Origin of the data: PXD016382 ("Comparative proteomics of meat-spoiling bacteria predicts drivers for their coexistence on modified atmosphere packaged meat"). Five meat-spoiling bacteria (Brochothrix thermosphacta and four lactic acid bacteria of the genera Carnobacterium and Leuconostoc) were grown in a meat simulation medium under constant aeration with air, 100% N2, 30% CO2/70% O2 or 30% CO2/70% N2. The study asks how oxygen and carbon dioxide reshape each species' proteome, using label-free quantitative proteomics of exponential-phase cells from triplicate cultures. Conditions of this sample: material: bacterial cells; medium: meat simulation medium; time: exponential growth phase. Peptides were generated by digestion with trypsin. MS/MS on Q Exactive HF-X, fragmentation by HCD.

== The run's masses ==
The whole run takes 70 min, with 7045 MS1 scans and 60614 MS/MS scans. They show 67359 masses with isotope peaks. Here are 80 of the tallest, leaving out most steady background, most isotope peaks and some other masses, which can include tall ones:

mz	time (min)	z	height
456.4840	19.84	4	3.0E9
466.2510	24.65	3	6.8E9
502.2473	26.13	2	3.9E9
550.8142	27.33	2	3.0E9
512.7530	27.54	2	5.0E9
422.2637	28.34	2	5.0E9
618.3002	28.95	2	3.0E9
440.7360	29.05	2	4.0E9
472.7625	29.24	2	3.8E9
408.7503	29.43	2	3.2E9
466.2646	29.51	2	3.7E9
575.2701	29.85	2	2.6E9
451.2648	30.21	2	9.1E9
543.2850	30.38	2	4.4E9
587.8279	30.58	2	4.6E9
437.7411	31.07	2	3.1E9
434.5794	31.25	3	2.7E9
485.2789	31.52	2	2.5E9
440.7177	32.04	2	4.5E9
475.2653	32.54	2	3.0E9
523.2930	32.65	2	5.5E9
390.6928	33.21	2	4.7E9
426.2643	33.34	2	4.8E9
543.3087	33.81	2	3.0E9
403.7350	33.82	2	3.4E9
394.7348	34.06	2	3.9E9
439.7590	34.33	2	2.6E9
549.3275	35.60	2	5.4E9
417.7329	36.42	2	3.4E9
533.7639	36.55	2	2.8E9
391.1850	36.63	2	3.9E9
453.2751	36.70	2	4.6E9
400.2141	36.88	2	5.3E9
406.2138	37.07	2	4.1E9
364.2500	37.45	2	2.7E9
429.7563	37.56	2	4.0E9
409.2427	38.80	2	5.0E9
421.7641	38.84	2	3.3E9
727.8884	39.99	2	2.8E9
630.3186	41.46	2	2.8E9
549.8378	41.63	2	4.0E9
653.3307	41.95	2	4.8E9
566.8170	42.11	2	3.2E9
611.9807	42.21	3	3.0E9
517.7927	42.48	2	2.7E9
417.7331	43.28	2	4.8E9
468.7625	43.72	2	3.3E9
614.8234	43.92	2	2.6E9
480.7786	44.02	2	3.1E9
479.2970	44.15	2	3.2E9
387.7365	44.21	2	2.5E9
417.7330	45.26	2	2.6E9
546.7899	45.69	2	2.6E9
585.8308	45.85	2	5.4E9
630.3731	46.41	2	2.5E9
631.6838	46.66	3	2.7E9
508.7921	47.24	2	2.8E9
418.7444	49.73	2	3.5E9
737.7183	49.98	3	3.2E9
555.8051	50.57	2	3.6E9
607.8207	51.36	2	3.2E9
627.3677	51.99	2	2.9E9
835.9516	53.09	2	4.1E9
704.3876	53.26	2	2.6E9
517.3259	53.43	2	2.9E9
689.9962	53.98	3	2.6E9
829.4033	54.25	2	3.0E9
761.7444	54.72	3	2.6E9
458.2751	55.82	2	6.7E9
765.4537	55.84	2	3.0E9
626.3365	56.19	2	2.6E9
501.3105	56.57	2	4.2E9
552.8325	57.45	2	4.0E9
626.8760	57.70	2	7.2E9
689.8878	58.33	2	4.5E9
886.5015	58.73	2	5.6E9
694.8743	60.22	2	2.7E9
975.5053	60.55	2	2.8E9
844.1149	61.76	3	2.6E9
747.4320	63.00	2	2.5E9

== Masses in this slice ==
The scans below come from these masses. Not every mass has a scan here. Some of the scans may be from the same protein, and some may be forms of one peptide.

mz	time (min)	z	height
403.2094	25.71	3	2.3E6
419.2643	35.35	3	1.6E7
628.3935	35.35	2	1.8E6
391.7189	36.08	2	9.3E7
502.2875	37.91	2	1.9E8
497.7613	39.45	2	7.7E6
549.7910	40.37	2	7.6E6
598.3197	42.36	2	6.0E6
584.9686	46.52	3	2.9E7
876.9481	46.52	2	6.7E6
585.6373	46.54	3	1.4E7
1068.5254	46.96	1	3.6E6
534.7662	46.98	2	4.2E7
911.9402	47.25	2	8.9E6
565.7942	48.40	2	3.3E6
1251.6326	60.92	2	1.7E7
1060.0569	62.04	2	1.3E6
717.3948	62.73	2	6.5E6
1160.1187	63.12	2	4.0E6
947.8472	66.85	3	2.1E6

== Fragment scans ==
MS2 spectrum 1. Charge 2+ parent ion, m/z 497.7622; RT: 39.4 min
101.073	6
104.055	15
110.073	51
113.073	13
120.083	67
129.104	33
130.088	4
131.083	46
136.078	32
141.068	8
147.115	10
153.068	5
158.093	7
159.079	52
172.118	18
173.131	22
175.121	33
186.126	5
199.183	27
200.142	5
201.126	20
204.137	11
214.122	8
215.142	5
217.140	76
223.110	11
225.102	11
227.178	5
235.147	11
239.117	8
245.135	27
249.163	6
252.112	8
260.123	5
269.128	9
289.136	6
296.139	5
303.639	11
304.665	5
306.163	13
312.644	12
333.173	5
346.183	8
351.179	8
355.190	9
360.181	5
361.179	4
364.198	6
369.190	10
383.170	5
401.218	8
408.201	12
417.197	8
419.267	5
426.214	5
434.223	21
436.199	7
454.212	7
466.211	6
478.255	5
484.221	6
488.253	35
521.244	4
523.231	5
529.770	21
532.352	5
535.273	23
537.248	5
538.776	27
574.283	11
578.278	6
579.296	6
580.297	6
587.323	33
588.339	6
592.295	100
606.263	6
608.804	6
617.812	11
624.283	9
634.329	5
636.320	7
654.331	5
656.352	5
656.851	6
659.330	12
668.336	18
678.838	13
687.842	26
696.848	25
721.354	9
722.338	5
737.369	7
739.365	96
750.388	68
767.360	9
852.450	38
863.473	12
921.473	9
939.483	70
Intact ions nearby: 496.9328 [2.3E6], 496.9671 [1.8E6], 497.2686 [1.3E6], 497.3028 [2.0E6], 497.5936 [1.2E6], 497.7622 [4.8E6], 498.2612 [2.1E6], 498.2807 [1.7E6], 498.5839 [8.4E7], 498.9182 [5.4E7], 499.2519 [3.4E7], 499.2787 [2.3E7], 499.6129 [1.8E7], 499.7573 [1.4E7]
Marked peaks: 175.121 (y1 +R); 401.218 (y3 +PE); 488.253 (y4 +S); 587.323 (y5 +V); 750.388 (y6 +Y); 863.473 (y7 +L); 245.135 (b2 +ML); 408.201 (b3 +Y); 158.093 (y1-NH3); 217.140 (a2); 104.055 (immonium M); 136.078 (immonium Y)
Top hit: MLYVSPER (confidence 99%)
From: DNA helicase RecQ (recQ, A0A9Q3XT19)
Likely co-fragmented peptide: TGTGTHSLFGTQMR, charge 3, m/z 498.58; its peaks: 159.079 (b2); 306.163 (y2); 434.223 (y3); 535.273 (y4); 592.295 (y5); 739.365 (y6); 852.450 (y7); 939.483 (y8)

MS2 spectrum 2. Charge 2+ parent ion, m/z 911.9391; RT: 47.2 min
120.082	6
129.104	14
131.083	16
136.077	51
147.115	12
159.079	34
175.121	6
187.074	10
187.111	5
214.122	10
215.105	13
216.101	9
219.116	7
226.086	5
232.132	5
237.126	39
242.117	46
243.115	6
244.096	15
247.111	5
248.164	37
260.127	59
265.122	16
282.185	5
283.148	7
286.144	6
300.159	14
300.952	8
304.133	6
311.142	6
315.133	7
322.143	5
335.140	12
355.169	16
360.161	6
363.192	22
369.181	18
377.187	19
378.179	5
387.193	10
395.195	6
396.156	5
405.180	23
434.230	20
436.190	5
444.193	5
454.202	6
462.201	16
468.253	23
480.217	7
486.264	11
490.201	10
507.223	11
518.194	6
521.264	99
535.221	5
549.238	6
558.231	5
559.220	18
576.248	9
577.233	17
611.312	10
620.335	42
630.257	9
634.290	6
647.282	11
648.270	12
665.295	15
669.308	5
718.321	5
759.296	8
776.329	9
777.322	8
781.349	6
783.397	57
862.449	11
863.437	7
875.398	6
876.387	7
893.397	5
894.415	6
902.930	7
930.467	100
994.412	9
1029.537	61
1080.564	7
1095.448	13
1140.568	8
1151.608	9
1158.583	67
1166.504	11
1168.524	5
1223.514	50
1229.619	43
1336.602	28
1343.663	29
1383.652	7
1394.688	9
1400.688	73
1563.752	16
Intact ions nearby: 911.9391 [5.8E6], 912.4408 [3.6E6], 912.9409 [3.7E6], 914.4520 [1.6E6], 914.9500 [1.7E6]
Marked peaks: 147.115 (y1 +K); 248.164 (y2 +T); 363.192 (y3 +D); 434.230 (y4 +A); 521.264 (y5 +S); 620.335 (y6 +V); 783.397 (y7 +Y); 930.467 (y8 +F); 1029.537 (y9 +V); 1158.583 (y10 +E); 1229.619 (y11 +A); 1343.663 (y12 +N); 1400.688 (y13 +G); 1563.752 (y14 +Y); 159.079 (b2 +SA); 260.127 (b3 +T); 480.217 (b5 +YG); 665.295 (b7 +NA); 129.104 (y1-H2O); 1140.568 (y10-H2O); 1383.652 (y13-NH3); 242.117 (b3-H2O); 405.180 (b4-H2O); 462.201 (b5-H2O); 576.248 (b6-H2O); 577.233 (b6-NH3); 647.282 (b7-H2O); 648.270 (b7-NH3); 776.329 (b8-H2O); 777.322 (b8-NH3); 875.398 (b9-H2O); 876.387 (b9-NH3); 131.083 (a2); 232.132 (a3); 902.930 (p-H2O++); 187.074 (int. AD); 187.111 (int. VS); 237.126 (int. TY-CO); 247.111 (int. TY-H2O); 265.122 (int. TY); 283.148 (int. FY-CO); 300.159 (int. AEV); 304.133 (int. TYG-H2O); 311.142 (int. FY); 315.133 (int. NAE); 322.143 (int. TYG); 335.140 (int. YGN); 436.190 (int. TYGN); 120.082 (immonium F); 136.077 (immonium Y)
Top hit: SATYGNAEVFYVSADTK (confidence 99%)
From: Uncharacterized protein (C122C_1007, A0A9Q3SZ30)

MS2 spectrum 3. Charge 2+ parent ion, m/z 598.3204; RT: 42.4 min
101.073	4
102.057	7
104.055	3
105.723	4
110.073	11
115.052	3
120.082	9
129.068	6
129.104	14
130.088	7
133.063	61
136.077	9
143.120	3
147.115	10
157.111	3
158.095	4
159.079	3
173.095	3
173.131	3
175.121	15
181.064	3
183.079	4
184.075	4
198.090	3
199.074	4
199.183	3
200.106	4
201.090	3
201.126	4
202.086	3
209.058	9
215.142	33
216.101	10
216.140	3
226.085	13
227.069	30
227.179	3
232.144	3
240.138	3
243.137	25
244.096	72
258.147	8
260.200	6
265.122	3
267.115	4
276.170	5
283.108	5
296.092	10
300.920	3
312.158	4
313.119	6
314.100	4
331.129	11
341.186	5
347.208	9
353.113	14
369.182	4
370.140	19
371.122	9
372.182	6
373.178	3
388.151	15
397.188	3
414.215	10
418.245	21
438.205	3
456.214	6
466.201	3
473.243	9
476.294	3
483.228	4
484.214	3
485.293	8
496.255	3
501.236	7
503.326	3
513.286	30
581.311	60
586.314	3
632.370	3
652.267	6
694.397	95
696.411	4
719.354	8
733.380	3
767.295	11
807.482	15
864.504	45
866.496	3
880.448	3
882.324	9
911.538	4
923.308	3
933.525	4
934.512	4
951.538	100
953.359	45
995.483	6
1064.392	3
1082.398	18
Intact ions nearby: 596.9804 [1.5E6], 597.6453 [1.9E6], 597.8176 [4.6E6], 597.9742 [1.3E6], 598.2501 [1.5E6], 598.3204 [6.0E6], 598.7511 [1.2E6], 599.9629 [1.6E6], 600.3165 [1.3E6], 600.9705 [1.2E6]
Marked peaks: 175.121 (y1 +R); 276.170 (y2 +T); 347.208 (y3 +A); 418.245 (y4 +A); 581.311 (y5 +Y); 694.397 (y6 +I); 807.482 (y7 +I); 864.504 (y8 +G); 951.538 (y9 +S); 244.096 (b2 +DQ); 331.129 (b3 +S); 388.151 (b4 +G); 501.236 (b5 +I); 157.111 (y1-H2O); 158.095 (y1-NH3); 933.525 (y9-H2O); 934.512 (y9-NH3); 226.085 (b2-H2O); 227.069 (b2-NH3); 313.119 (b3-H2O); 314.100 (b3-NH3); 370.140 (b4-H2O); 371.122 (b4-NH3); 483.228 (b5-H2O); 484.214 (b5-NH3); 216.101 (a2); 473.243 (a5); 173.095 (int. AT); 199.183 (int. II-CO); 227.179 (int. II); 240.138 (int. SGI-H2O); 258.147 (int. SGI); 101.073 (immonium Q); 136.077 (immonium Y)
Top hit: DQSGIIYAATR isolated at M+1 (confidence 99%)
From: DNA helicase RecQ (recQ, A0A9Q3XT19)

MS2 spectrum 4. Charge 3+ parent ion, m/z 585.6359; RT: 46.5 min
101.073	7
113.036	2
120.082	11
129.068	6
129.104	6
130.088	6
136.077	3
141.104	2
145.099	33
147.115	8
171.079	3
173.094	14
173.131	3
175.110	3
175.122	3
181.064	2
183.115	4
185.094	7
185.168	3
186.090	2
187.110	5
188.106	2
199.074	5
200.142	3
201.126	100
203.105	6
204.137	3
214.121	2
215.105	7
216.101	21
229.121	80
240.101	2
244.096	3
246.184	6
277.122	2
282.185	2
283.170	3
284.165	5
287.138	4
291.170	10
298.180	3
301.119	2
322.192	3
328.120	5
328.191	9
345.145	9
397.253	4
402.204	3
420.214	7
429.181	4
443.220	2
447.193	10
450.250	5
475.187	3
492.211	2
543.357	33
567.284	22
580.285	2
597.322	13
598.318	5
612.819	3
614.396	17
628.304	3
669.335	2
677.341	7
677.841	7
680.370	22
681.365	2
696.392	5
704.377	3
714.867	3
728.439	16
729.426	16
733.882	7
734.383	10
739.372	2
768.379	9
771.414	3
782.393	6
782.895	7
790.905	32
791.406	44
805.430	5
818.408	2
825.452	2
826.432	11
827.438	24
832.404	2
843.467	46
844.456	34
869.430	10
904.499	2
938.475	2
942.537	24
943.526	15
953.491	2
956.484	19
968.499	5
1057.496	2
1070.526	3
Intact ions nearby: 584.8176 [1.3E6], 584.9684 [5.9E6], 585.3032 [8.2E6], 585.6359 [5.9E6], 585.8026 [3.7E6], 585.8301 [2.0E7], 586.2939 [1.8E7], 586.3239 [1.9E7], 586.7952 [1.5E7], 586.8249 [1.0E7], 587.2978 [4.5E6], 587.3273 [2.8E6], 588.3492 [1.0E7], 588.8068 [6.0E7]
Marked peaks: 175.122 (y1 +R); 322.192 (y2 +F); 450.250 (y3 +Q); 597.322 (y4 +F); 696.392 (y5 +V); 953.491 (y7 +EQ); 612.819 (y9++ +RD); 677.341 (y10++ +E); 733.882 (y11++ +L); 790.905 (y12++ +N); 173.094 (b2 +TA); 287.138 (b3 +N); 1057.496 (b9); 782.393 (b7-H2O); 145.099 (a2); 101.073 (immonium Q); 120.082 (immonium F); 677.841 (y10++ 13C); 734.383 (y11++ 13C); 791.406 (y12++ 13C)
Top hit: TANLERDEQVFQFR isolated at M+2 (confidence 99%)
From: Uncharacterized protein (C122C_1007, A0A9Q3SZ30)

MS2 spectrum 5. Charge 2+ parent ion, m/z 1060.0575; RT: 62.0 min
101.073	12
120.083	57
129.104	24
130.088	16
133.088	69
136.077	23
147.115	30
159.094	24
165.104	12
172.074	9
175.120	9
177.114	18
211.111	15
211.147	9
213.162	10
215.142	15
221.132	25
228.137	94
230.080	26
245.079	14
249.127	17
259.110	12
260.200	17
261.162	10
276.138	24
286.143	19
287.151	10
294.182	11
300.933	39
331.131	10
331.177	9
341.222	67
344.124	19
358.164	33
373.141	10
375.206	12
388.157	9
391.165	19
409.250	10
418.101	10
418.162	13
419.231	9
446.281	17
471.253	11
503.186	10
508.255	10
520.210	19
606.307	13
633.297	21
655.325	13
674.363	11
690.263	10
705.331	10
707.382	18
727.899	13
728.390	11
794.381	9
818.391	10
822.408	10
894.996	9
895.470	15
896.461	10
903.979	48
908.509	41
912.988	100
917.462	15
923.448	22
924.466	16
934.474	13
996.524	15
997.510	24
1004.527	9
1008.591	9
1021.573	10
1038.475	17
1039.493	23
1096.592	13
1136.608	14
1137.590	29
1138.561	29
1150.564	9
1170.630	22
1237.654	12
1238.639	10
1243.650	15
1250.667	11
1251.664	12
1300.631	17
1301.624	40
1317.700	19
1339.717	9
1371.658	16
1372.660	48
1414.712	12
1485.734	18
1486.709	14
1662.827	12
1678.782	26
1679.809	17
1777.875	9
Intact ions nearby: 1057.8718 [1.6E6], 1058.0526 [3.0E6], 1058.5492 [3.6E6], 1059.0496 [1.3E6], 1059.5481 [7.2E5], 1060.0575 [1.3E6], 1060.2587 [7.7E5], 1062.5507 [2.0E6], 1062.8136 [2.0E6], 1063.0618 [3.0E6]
Marked peaks: -
Top hit: no confident match

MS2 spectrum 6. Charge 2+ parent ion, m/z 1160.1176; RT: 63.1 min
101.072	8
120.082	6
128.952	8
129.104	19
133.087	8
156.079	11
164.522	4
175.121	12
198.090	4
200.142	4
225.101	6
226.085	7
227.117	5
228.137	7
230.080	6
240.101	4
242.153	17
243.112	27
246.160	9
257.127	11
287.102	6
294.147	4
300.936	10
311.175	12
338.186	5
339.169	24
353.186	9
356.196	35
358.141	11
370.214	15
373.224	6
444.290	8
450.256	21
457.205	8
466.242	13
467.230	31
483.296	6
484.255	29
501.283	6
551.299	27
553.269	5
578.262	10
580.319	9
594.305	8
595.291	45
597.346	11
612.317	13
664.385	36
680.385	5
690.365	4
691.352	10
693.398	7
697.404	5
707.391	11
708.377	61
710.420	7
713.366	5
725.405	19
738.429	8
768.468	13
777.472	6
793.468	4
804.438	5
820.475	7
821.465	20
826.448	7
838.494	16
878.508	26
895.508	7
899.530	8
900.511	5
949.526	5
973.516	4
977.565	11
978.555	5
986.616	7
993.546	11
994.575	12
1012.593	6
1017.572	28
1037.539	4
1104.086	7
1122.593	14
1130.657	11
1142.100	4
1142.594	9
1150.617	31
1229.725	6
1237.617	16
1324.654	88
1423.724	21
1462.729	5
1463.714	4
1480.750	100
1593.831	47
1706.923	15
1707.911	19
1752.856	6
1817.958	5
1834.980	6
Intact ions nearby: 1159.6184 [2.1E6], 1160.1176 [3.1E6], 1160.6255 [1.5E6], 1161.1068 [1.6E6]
Marked peaks: 175.121 (y1 +R); 246.160 (y2 +A); 450.256 (y4 +GF); 551.299 (y5 +T); 664.385 (y6 +L); 777.472 (y7 +I); 878.508 (y8 +T); 993.546 (y9 +D); 1122.593 (y10 +E); 1237.617 (y11 +D); 1324.654 (y12 +S); 1423.724 (y13 +V); 1480.750 (y14 +G); 1593.831 (y15 +L); 1706.923 (y16 +L); 1834.980 (y17 +Q); 243.112 (b2 +QN); 356.196 (b3 +L); 484.255 (b4 +Q); 612.317 (b5 +Q); 725.405 (b6 +L); 838.494 (b7 +L); 895.508 (b8 +G); 994.575 (b9 +V); 1462.729 (y14-H2O); 1463.714 (y14-NH3); 1817.958 (y17-NH3); 973.516 (y18-NH3++); 225.101 (b2-H2O); 226.085 (b2-NH3); 338.186 (b3-H2O); 339.169 (b3-NH3); 466.242 (b4-H2O); 467.230 (b4-NH3); 594.305 (b5-H2O); 595.291 (b5-NH3); 707.391 (b6-H2O); 708.377 (b6-NH3); 820.475 (b7-H2O); 821.465 (b7-NH3); 977.565 (b9-NH3); 101.072 (a1); 697.404 (a6); 1150.617 (p-H2O++); 200.142 (int. NL-CO); 228.137 (int. NL); 242.153 (int. LQ); 257.127 (int. QQ); 370.214 (int. LQQ); 483.296 (int. LQQL); 120.082 (immonium F)
Top hit: QNLQQLLGVSDEDTILTGFAR isolated at M+1 (confidence 99%)
From: DNA helicase RecQ (recQ, A0A9Q3XT19)

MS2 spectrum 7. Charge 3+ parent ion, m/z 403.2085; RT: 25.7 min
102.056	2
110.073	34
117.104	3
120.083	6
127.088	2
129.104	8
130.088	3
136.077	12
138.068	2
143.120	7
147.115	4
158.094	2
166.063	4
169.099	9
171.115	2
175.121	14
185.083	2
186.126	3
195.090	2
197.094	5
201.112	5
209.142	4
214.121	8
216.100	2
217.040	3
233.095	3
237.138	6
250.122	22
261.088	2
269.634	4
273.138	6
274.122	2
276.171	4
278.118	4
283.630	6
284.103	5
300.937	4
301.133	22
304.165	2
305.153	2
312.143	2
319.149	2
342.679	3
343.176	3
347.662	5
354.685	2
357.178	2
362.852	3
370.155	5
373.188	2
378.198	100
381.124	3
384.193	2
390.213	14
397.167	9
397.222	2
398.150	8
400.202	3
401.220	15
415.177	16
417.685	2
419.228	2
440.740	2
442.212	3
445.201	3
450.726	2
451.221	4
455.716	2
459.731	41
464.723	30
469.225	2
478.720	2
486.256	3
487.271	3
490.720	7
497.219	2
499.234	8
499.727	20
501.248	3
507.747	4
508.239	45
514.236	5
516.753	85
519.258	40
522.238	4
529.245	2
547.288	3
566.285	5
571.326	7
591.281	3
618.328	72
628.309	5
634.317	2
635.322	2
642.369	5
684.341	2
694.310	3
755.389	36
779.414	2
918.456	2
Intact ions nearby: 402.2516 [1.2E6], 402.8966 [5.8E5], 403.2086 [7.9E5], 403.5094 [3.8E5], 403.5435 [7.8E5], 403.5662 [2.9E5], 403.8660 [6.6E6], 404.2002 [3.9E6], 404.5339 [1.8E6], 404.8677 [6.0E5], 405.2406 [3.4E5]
Marked peaks: 175.121 (y1 +R); 304.165 (y2 +E); 401.220 (y3 +P); 201.112 (y3++); 571.326 (y5 +GL); 642.369 (y6 +A); 779.414 (y7 +H); 390.213 (y7++); 283.630 (b5++); 319.149 (b6++ +A); 694.310 (b7 +G); 347.662 (b7++); 158.094 (y1-NH3); 384.193 (y3-NH3); 508.239 (b10-H2O++); 102.056 (immonium E); 110.073 (immonium H); 136.077 (immonium Y)
Top hit: AGHYHAGLPER (confidence 99%)
From: DNA helicase RecQ (recQ, A0A9Q3XT19)

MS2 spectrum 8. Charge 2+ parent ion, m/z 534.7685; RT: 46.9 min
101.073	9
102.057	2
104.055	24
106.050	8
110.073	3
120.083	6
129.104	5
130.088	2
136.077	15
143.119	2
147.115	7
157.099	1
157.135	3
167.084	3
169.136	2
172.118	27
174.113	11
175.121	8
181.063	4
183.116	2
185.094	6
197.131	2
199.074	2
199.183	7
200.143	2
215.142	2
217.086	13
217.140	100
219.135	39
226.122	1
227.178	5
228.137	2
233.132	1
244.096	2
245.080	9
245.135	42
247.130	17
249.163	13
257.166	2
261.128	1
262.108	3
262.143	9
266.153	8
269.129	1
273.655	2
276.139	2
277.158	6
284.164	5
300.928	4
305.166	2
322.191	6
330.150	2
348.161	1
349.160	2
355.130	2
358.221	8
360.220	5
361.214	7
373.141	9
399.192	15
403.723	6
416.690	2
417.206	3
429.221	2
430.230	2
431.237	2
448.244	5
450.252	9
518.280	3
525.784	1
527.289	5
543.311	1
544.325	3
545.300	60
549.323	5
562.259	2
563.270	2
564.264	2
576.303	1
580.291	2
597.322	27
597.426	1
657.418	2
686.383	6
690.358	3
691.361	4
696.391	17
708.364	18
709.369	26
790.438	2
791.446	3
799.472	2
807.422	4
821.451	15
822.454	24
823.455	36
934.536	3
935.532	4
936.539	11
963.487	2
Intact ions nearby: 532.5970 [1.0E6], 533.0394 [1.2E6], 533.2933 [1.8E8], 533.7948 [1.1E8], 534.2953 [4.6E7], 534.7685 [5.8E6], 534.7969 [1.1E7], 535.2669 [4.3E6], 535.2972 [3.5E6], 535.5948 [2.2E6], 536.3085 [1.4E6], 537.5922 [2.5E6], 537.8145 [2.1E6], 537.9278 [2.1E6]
Marked peaks: 175.121 (y1 +R); 322.191 (y2 +F); 450.252 (y3 +Q); 597.322 (y4 +F); 696.391 (y5 +V); 245.080 (b2 +DE); 373.141 (b3 +Q); 305.166 (y2-NH3); 580.291 (y4-NH3); 807.422 (y6-NH3); 355.130 (b3-H2O); 217.086 (a2); 101.073 (immonium Q); 102.057 (immonium E); 120.083 (immonium F)
Top hit: DEQVFQFR (confidence 90%)
From: Uncharacterized protein (C122C_1007, A0A9Q3SZ30)
Likely co-fragmented peptide: MLLYPSVDK, charge 2, m/z 533.29; its peaks: 147.115 (y1); 245.135 (b2); 262.143 (y2); 358.221 (b3); 361.214 (y3); 448.244 (y4); 545.300 (y5); 708.364 (y6); 821.451 (y7); 934.536 (y8)

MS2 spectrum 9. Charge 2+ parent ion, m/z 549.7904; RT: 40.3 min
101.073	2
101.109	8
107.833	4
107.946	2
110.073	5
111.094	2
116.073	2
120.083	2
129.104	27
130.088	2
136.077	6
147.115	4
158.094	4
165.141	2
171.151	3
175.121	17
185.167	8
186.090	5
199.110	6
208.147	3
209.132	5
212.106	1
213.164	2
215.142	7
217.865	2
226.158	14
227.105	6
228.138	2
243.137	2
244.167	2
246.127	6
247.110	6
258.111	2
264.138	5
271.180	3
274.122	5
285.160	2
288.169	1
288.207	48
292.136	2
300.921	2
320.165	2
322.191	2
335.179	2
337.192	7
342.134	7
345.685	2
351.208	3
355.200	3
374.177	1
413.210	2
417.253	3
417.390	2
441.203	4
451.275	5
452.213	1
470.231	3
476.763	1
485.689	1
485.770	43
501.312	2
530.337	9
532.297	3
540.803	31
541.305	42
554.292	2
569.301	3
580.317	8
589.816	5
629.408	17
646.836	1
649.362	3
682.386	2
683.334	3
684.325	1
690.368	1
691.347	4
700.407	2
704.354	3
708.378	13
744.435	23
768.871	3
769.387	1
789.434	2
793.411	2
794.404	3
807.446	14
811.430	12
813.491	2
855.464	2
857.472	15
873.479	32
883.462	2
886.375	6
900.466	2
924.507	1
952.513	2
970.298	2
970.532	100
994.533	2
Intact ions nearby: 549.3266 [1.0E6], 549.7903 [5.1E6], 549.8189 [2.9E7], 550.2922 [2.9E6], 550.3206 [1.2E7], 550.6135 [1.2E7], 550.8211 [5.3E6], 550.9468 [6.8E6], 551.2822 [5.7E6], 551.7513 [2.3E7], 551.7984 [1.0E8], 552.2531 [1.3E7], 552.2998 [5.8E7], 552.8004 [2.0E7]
Marked peaks: 175.121 (y1 +R); 288.207 (y2 +L); 451.275 (y3 +Y); 580.317 (y4 +E); 708.378 (y5 +Q); 807.446 (y6 +V); 292.136 (b2 +QY); 158.094 (y1-NH3); 271.180 (y2-NH3); 690.368 (y5-H2O); 691.347 (y5-NH3); 345.685 (y5-H2O++); 789.434 (y6-H2O); 274.122 (b2-H2O); 374.177 (b3-NH3); 101.073 (a1); 264.138 (a2); 136.077 (immonium Y)
Top hit: QYVQEYLR (confidence 99%)
From: DNA helicase RecQ (recQ, A0A9Q3XT19)
Likely co-fragmented peptide: KPEDVLEIR, charge 2, m/z 549.82; its peaks: 226.158 (b2); 355.200 (b3); 417.253 (y3); 470.231 (b4); 530.337 (y4); 569.301 (b5); 629.408 (y5); 682.386 (b6); 744.435 (y6); 811.430 (b7); 873.479 (y7); 970.532 (y8)

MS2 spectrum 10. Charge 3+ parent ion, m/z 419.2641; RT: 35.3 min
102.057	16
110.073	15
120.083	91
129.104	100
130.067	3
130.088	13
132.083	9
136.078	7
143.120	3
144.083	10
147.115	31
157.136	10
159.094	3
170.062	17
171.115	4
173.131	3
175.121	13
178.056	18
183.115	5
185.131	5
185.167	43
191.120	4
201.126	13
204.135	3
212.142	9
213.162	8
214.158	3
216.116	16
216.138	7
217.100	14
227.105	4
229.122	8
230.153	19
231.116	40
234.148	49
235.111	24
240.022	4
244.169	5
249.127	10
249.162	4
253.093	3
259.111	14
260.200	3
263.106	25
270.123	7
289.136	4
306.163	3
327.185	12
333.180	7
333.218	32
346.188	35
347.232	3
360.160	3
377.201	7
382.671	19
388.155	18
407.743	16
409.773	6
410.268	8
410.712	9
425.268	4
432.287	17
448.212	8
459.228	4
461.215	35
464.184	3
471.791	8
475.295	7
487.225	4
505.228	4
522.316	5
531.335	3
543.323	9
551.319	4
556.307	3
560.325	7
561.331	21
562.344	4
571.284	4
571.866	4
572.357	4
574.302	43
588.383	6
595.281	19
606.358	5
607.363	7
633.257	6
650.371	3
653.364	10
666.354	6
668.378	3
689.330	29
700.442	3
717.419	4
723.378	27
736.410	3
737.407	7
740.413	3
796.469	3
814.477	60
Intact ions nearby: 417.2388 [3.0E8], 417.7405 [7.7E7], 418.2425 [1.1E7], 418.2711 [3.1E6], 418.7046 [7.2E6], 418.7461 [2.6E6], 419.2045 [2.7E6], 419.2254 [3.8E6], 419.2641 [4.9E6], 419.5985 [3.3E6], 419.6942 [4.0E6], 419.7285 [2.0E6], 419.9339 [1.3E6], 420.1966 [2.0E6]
Marked peaks: 147.115 (y1 +K); 347.232 (y3 +TV); 475.295 (y5 +GA); 588.383 (y6 +L); 717.419 (y7 +E); 814.477 (y8 +P); 407.743 (y8++); 471.791 (y9++ +K); 522.316 (y10++ +T); 213.162 (b2 +LV); 129.104 (y1-H2O); 130.088 (y1-NH3); 201.126 (y4-NH3++); 796.469 (y8-H2O); 185.167 (a2); 102.057 (immonium E)
Top hit: LVTKPELGATVK (confidence 99%)
From: Segregation and condensation protein B (scpB, A0AB35G0B0)
Likely co-fragmented peptide: FDIDGNR, charge 2, m/z 418.70; its peaks: 175.121 (y1); 263.106 (b2); 346.188 (y3); 461.215 (y4); 574.302 (y5); 689.330 (y6)

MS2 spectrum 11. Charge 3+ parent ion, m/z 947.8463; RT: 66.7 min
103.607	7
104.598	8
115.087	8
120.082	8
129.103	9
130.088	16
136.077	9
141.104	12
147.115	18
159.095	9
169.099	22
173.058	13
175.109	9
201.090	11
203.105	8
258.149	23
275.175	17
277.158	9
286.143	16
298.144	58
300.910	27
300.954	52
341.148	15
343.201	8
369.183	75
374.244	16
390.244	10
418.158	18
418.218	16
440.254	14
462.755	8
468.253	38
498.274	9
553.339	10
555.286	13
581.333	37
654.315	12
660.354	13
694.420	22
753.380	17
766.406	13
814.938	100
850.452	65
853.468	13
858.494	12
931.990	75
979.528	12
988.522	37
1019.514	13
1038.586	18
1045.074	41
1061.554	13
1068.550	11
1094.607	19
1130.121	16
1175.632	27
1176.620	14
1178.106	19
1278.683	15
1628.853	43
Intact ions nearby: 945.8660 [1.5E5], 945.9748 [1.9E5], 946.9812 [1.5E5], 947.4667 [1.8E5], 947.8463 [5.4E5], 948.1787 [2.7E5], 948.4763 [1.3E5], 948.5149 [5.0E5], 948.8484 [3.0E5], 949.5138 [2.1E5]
Marked peaks: 147.115 (y1 +K); 275.175 (y2 +Q); 374.244 (y3 +V); 1038.586 (y8); 1175.632 (y9 +H); 766.406 (y12++ +QDI); 1628.853 (y13 +P); 814.938 (y13++); 850.452 (y14++ +A); 931.990 (y15++ +Y); 988.522 (y16++ +L); 1045.074 (y17++ +L); 1094.607 (y18++ +V); 1130.121 (y19++ +A); 1278.683 (y22++ +PAE); 173.058 (b2 +DG); 286.143 (b3 +L); 654.315 (b7); 753.380 (b8 +V); 129.103 (y1-H2O); 130.088 (y1-NH3); 979.528 (y16-H2O++); 258.149 (a3); 141.104 (int. PA-CO); 169.099 (int. PA); 201.090 (int. AE); 277.158 (int. LY); 298.144 (int. PAE); 341.148 (int. PQD); 369.183 (int. PAEA); 390.244 (int. LLY); 468.253 (int. PAEAV); 581.333 (int. PAEAVL); 120.082 (immonium F); 136.077 (immonium Y)
Top hit: DGLPAEAVLLYAPQDIHLQEFFVQK (confidence 99%)
From: DNA helicase RecQ (recQ, A0A9Q3XT19)

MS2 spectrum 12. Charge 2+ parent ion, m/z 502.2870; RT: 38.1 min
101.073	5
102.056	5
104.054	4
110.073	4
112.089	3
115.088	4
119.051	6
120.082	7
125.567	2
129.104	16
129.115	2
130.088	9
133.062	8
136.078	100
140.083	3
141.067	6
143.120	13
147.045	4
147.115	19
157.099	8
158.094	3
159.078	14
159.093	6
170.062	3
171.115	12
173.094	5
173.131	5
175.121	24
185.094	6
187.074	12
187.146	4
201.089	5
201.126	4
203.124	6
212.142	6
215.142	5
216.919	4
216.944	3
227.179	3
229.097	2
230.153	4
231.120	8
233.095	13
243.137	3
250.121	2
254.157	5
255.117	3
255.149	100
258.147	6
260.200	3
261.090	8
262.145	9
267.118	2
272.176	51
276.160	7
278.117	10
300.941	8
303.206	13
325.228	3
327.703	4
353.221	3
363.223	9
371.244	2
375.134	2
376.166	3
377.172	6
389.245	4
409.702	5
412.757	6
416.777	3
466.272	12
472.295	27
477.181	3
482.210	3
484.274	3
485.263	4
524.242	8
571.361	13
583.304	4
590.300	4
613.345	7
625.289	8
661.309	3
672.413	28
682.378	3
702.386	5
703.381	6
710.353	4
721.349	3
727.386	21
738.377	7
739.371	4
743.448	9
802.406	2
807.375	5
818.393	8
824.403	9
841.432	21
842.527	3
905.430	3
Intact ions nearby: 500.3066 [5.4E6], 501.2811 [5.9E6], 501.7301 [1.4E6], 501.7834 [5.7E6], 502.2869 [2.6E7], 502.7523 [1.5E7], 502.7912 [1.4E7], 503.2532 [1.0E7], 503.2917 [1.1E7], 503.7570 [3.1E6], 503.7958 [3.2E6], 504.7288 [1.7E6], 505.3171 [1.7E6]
Marked peaks: 147.115 (y1 +K); 276.160 (y2 +E); 389.245 (y3 +I); 159.078 (b2 +TG); 129.104 (y1-H2O); 130.088 (y1-NH3); 258.147 (y2-H2O); 141.067 (b2-H2O); 101.073 (immonium Q); 102.056 (immonium E)
Top hit: TGQLDVIEK isolated at M+1 (confidence 50%)
From: DNA helicase RecQ (recQ, A0A9Q3XT19), if the peptide is right

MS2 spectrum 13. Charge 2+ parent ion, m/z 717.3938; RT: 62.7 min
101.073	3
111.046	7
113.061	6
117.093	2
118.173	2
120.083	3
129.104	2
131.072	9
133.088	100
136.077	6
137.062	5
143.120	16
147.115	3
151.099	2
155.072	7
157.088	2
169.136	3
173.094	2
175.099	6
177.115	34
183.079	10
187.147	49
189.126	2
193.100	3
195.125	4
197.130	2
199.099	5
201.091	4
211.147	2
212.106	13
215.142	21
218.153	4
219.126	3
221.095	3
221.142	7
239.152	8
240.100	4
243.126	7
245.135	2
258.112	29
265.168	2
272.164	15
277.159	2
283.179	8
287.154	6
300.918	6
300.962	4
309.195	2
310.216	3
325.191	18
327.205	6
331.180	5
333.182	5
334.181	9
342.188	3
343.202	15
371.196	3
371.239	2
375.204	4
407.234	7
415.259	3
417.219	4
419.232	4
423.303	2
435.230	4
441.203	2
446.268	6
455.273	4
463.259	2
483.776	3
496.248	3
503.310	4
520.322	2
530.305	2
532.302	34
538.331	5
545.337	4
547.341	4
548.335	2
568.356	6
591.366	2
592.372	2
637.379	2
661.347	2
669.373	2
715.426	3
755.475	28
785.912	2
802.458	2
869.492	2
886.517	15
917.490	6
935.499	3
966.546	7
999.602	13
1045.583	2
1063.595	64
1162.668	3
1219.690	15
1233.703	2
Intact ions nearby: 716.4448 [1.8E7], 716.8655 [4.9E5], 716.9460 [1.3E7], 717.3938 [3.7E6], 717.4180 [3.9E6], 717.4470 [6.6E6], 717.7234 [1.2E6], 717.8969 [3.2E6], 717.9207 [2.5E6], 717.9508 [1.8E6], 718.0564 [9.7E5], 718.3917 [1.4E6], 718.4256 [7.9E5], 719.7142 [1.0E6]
Marked peaks: 147.115 (y1 +K); 496.248 (y4 +FSD); 869.492 (y7 +FLI); 966.546 (y8 +P); 483.776 (y8++); 1063.595 (y9 +P); 532.302 (y9++); 1233.703 (y11 +GI); 201.091 (b2 +EA); 258.112 (b3 +G); 371.196 (b4 +I); 129.104 (y1-H2O); 1045.583 (y9-H2O); 183.079 (b2-H2O); 240.100 (b3-H2O); 173.094 (a2); 343.202 (a4); 342.188 (int. PPF); 455.273 (int. IPPF); 568.356 (int. PPFLI); 715.426 (int. PPFLIF); 120.083 (immonium F)
Top hit: EAGIPPFLIFSDK (confidence 99%)
From: DNA helicase RecQ (recQ, A0A9Q3XT19)
Likely co-fragmented peptide: TLGYLMPLVLDAK, charge 2, m/z 717.42; its peaks: 215.142 (b2); 218.153 (y2); 272.164 (b3); 333.182 (y3); 435.230 (b4); 446.268 (y4); 545.337 (y5); 755.475 (y7); 886.517 (y8); 999.602 (y9); 1162.668 (y10); 1219.690 (y11)

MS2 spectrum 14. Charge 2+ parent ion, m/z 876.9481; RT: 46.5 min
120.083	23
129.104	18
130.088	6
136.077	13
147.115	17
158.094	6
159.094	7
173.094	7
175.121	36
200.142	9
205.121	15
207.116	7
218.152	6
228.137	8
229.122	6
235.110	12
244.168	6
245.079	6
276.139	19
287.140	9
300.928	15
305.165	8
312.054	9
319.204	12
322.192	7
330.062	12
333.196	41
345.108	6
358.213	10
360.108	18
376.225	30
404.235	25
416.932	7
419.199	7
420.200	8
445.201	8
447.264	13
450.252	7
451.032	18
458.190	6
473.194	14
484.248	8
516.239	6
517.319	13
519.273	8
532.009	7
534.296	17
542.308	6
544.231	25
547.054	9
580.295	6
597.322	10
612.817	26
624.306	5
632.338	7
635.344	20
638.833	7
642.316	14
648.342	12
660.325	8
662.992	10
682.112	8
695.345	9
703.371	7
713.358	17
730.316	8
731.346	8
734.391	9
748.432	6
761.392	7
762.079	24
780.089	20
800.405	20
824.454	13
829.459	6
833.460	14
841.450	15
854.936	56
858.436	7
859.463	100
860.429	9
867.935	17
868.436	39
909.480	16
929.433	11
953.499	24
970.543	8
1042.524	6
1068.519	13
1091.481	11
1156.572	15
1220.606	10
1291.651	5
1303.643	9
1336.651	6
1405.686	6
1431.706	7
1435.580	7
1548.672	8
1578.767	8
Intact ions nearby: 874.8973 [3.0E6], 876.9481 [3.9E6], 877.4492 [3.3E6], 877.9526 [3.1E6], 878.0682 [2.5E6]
Relative to scan 8, the neutral mass is about 684.36 Da heavier. Shared peaks include scan 8's y1, y2, y3 and y4. Shifted by that mass: that scan's b2 to 929.433 (b8 here).
Marked peaks: 175.121 (y1 +R); 322.192 (y2 +F); 450.252 (y3 +Q); 597.322 (y4 +F); 824.454 (y6 +QV); 953.499 (y7 +E); 1068.519 (y8 +D); 612.817 (y9++ +R); 173.094 (b2 +TA); 287.140 (b3 +N); 800.405 (b7); 929.433 (b8 +E); 1156.572 (b10 +QV); 1303.643 (b11 +F); 1431.706 (b12 +Q); 1578.767 (b13 +F); 158.094 (y1-NH3); 305.165 (y2-NH3); 580.295 (y4-NH3); 1336.651 (y10-NH3); 867.935 (p-H2O++); 868.436 (p-NH3++); 120.083 (immonium F)
Top hit: TANLERDEQVFQFR (confidence 99%)
From: Uncharacterized protein (C122C_1007, A0A9Q3SZ30)

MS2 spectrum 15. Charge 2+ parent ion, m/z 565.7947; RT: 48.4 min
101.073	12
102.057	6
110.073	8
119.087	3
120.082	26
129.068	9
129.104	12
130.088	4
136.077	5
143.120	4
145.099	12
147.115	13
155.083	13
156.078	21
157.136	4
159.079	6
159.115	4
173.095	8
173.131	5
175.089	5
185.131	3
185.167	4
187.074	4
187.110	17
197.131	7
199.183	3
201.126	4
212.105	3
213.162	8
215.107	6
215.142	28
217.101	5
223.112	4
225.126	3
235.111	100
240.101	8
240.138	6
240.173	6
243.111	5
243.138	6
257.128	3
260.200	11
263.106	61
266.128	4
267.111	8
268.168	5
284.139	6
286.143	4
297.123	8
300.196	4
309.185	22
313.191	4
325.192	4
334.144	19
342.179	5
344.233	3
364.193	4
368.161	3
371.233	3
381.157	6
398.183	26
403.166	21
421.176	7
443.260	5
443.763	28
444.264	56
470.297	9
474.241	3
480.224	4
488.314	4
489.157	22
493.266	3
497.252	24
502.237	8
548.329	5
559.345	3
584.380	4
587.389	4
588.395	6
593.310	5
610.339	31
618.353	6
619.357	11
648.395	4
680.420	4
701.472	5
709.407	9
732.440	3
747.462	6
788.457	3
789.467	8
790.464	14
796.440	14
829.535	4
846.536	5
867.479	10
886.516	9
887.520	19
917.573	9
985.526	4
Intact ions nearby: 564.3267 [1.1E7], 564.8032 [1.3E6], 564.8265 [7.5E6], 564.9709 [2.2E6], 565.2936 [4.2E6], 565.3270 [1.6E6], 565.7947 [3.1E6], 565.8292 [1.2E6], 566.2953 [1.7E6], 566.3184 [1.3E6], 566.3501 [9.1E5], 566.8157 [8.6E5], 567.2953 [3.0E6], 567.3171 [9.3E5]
Marked peaks: 156.078 (y1 +H); 284.139 (y2 +Q); 398.183 (y3 +N); 497.252 (y4 +V); 610.339 (y5 +I); 709.407 (y6 +V); 796.440 (y7 +S); 867.479 (y8 +A); 263.106 (b2 +DF); 334.144 (b3 +A); 421.176 (b4 +S); 266.128 (y2-H2O); 267.111 (y2-NH3); 381.157 (y3-NH3); 480.224 (y4-NH3); 593.310 (y5-NH3); 403.166 (b4-H2O); 502.237 (b5-H2O); 235.111 (a2); 159.079 (int. AS); 159.115 (int. SV-CO); 185.167 (int. VI-CO); 187.110 (int. SV); 213.162 (int. VI); 243.111 (int. NQ); 300.196 (int. SVI); 342.179 (int. VNQ); 371.233 (int. ASVI); 101.073 (immonium Q); 110.073 (immonium H); 120.082 (immonium F)
Top hit: DFASVIVNQH isolated at M+1 (confidence 99%)
From: DNA helicase RecQ (recQ, A0A9Q3XT19)

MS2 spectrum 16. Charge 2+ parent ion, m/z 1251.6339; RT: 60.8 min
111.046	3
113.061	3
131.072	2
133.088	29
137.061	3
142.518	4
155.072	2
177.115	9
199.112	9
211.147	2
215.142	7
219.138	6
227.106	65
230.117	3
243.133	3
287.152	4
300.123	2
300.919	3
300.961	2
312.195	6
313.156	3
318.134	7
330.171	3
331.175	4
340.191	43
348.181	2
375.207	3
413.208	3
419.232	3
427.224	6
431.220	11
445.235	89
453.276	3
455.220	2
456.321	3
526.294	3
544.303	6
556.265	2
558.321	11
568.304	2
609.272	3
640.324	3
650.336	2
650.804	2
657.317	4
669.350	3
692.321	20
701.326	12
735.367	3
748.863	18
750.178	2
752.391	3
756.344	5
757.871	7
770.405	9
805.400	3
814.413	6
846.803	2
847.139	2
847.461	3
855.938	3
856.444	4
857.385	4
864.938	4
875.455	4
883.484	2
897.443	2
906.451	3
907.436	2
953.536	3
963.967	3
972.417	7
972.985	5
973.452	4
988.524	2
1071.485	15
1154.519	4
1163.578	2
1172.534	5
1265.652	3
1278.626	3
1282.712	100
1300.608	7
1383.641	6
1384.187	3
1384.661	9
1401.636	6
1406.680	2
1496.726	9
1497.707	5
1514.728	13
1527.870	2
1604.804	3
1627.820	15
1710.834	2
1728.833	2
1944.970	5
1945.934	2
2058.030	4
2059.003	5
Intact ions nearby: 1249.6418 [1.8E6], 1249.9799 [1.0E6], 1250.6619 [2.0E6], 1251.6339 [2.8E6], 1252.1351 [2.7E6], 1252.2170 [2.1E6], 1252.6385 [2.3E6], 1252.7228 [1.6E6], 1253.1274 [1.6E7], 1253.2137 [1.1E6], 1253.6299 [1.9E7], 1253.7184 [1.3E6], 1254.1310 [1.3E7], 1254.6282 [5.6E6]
Marked peaks: 219.138 (y2 +IS); 348.181 (y3 +E); 445.235 (y4 +P); 558.321 (y5 +L); 875.455 (y8 +TTD); 988.524 (y9 +I); 609.272 (b5); 756.344 (b6 +F); 857.385 (b7 +T); 972.417 (b8 +D); 1071.485 (b9 +V); 1172.534 (b10 +T); 1300.608 (b11 +Q); 650.804 (b11++); 1401.636 (b12 +T); 701.326 (b12++); 1514.728 (b13 +I); 757.871 (b13++); 1627.820 (b14 +I); 814.413 (b14++); 864.938 (b15++ +T); 972.985 (b17++ +TD); 2058.030 (b18 +L); 330.171 (y3-H2O); 427.224 (y4-H2O); 1154.519 (b10-H2O); 1383.641 (b12-H2O); 692.321 (b12-H2O++); 1496.726 (b13-H2O); 1497.707 (b13-NH3); 748.863 (b13-H2O++); 805.400 (b14-H2O++); 1710.834 (b15-H2O); 855.938 (b15-H2O++); 906.451 (b16-H2O++); 963.967 (b17-H2O++); 300.123 (int. TTD-H2O); 318.134 (int. TTD); 340.191 (int. LPE); 431.220 (int. ITTD); 453.276 (int. LPEI); 455.220 (int. DLPE); 856.444 (b15-H2O++ 13C)
Top hit: INEDHFTDVTQTIITTDLPEIS (confidence 99%)
From: Helix-turn-helix transcriptional regulator (KIJ12_02110, A0A9Q3SW17)

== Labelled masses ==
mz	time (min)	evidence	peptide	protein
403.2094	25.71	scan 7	AGHYHAGLPER	recQ
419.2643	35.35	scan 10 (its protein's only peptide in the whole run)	LVTKPELGATVK	scpB (rests on one peptide)
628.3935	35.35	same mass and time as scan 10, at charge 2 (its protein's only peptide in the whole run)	LVTKPELGATVK	scpB (rests on one peptide)
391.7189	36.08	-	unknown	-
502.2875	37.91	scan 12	TGQLDVIEK isolated at M+1 (uncertain)	recQ, if the peptide is right
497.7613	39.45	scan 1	MLYVSPER	recQ
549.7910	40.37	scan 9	QYVQEYLR	recQ
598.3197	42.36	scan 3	DQSGIIYAATR isolated at M+1	recQ
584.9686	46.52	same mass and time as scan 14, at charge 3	TANLERDEQVFQFR	Uncharacterized protein (A0A9Q3SZ30)
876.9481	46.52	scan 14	TANLERDEQVFQFR	Uncharacterized protein (A0A9Q3SZ30)
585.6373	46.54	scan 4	TANLERDEQVFQFR isolated at M+2	Uncharacterized protein (A0A9Q3SZ30)
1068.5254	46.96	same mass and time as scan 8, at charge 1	DEQVFQFR	Uncharacterized protein (A0A9Q3SZ30)
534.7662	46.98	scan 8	DEQVFQFR	Uncharacterized protein (A0A9Q3SZ30)
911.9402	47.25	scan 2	SATYGNAEVFYVSADTK	Uncharacterized protein (A0A9Q3SZ30)
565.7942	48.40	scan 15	DFASVIVNQH isolated at M+1	recQ
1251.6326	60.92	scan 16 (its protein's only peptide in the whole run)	INEDHFTDVTQTIITTDLPEIS	Helix-turn-helix transcriptional regulator (A0A9Q3SW17) (rests on one peptide)
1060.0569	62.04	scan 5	unknown	-
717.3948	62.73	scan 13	EAGIPPFLIFSDK	recQ
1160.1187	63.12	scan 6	QNLQQLLGVSDEDTILTGFAR isolated at M+1	recQ
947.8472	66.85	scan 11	DGLPAEAVLLYAPQDIHLQEFFVQK	recQ

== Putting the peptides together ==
- Scans 1, 3, 6, 7, 9, 11, 13 and 15: 8 peptides of DNA helicase RecQ (recQ, A0A9Q3XT19). These scans cover residues 111-118, 184-204, 219-226, 230-240, 257-267, 324-348, 548-560 and 593-602 of its 602 residues. Scan 12 may belong here too.
- Scans 2, 4, 8 and 14: 3 peptides of Uncharacterized protein (C122C_1007, A0A9Q3SZ30). These scans cover residues 44-60 and 88-101 of its 116 residues.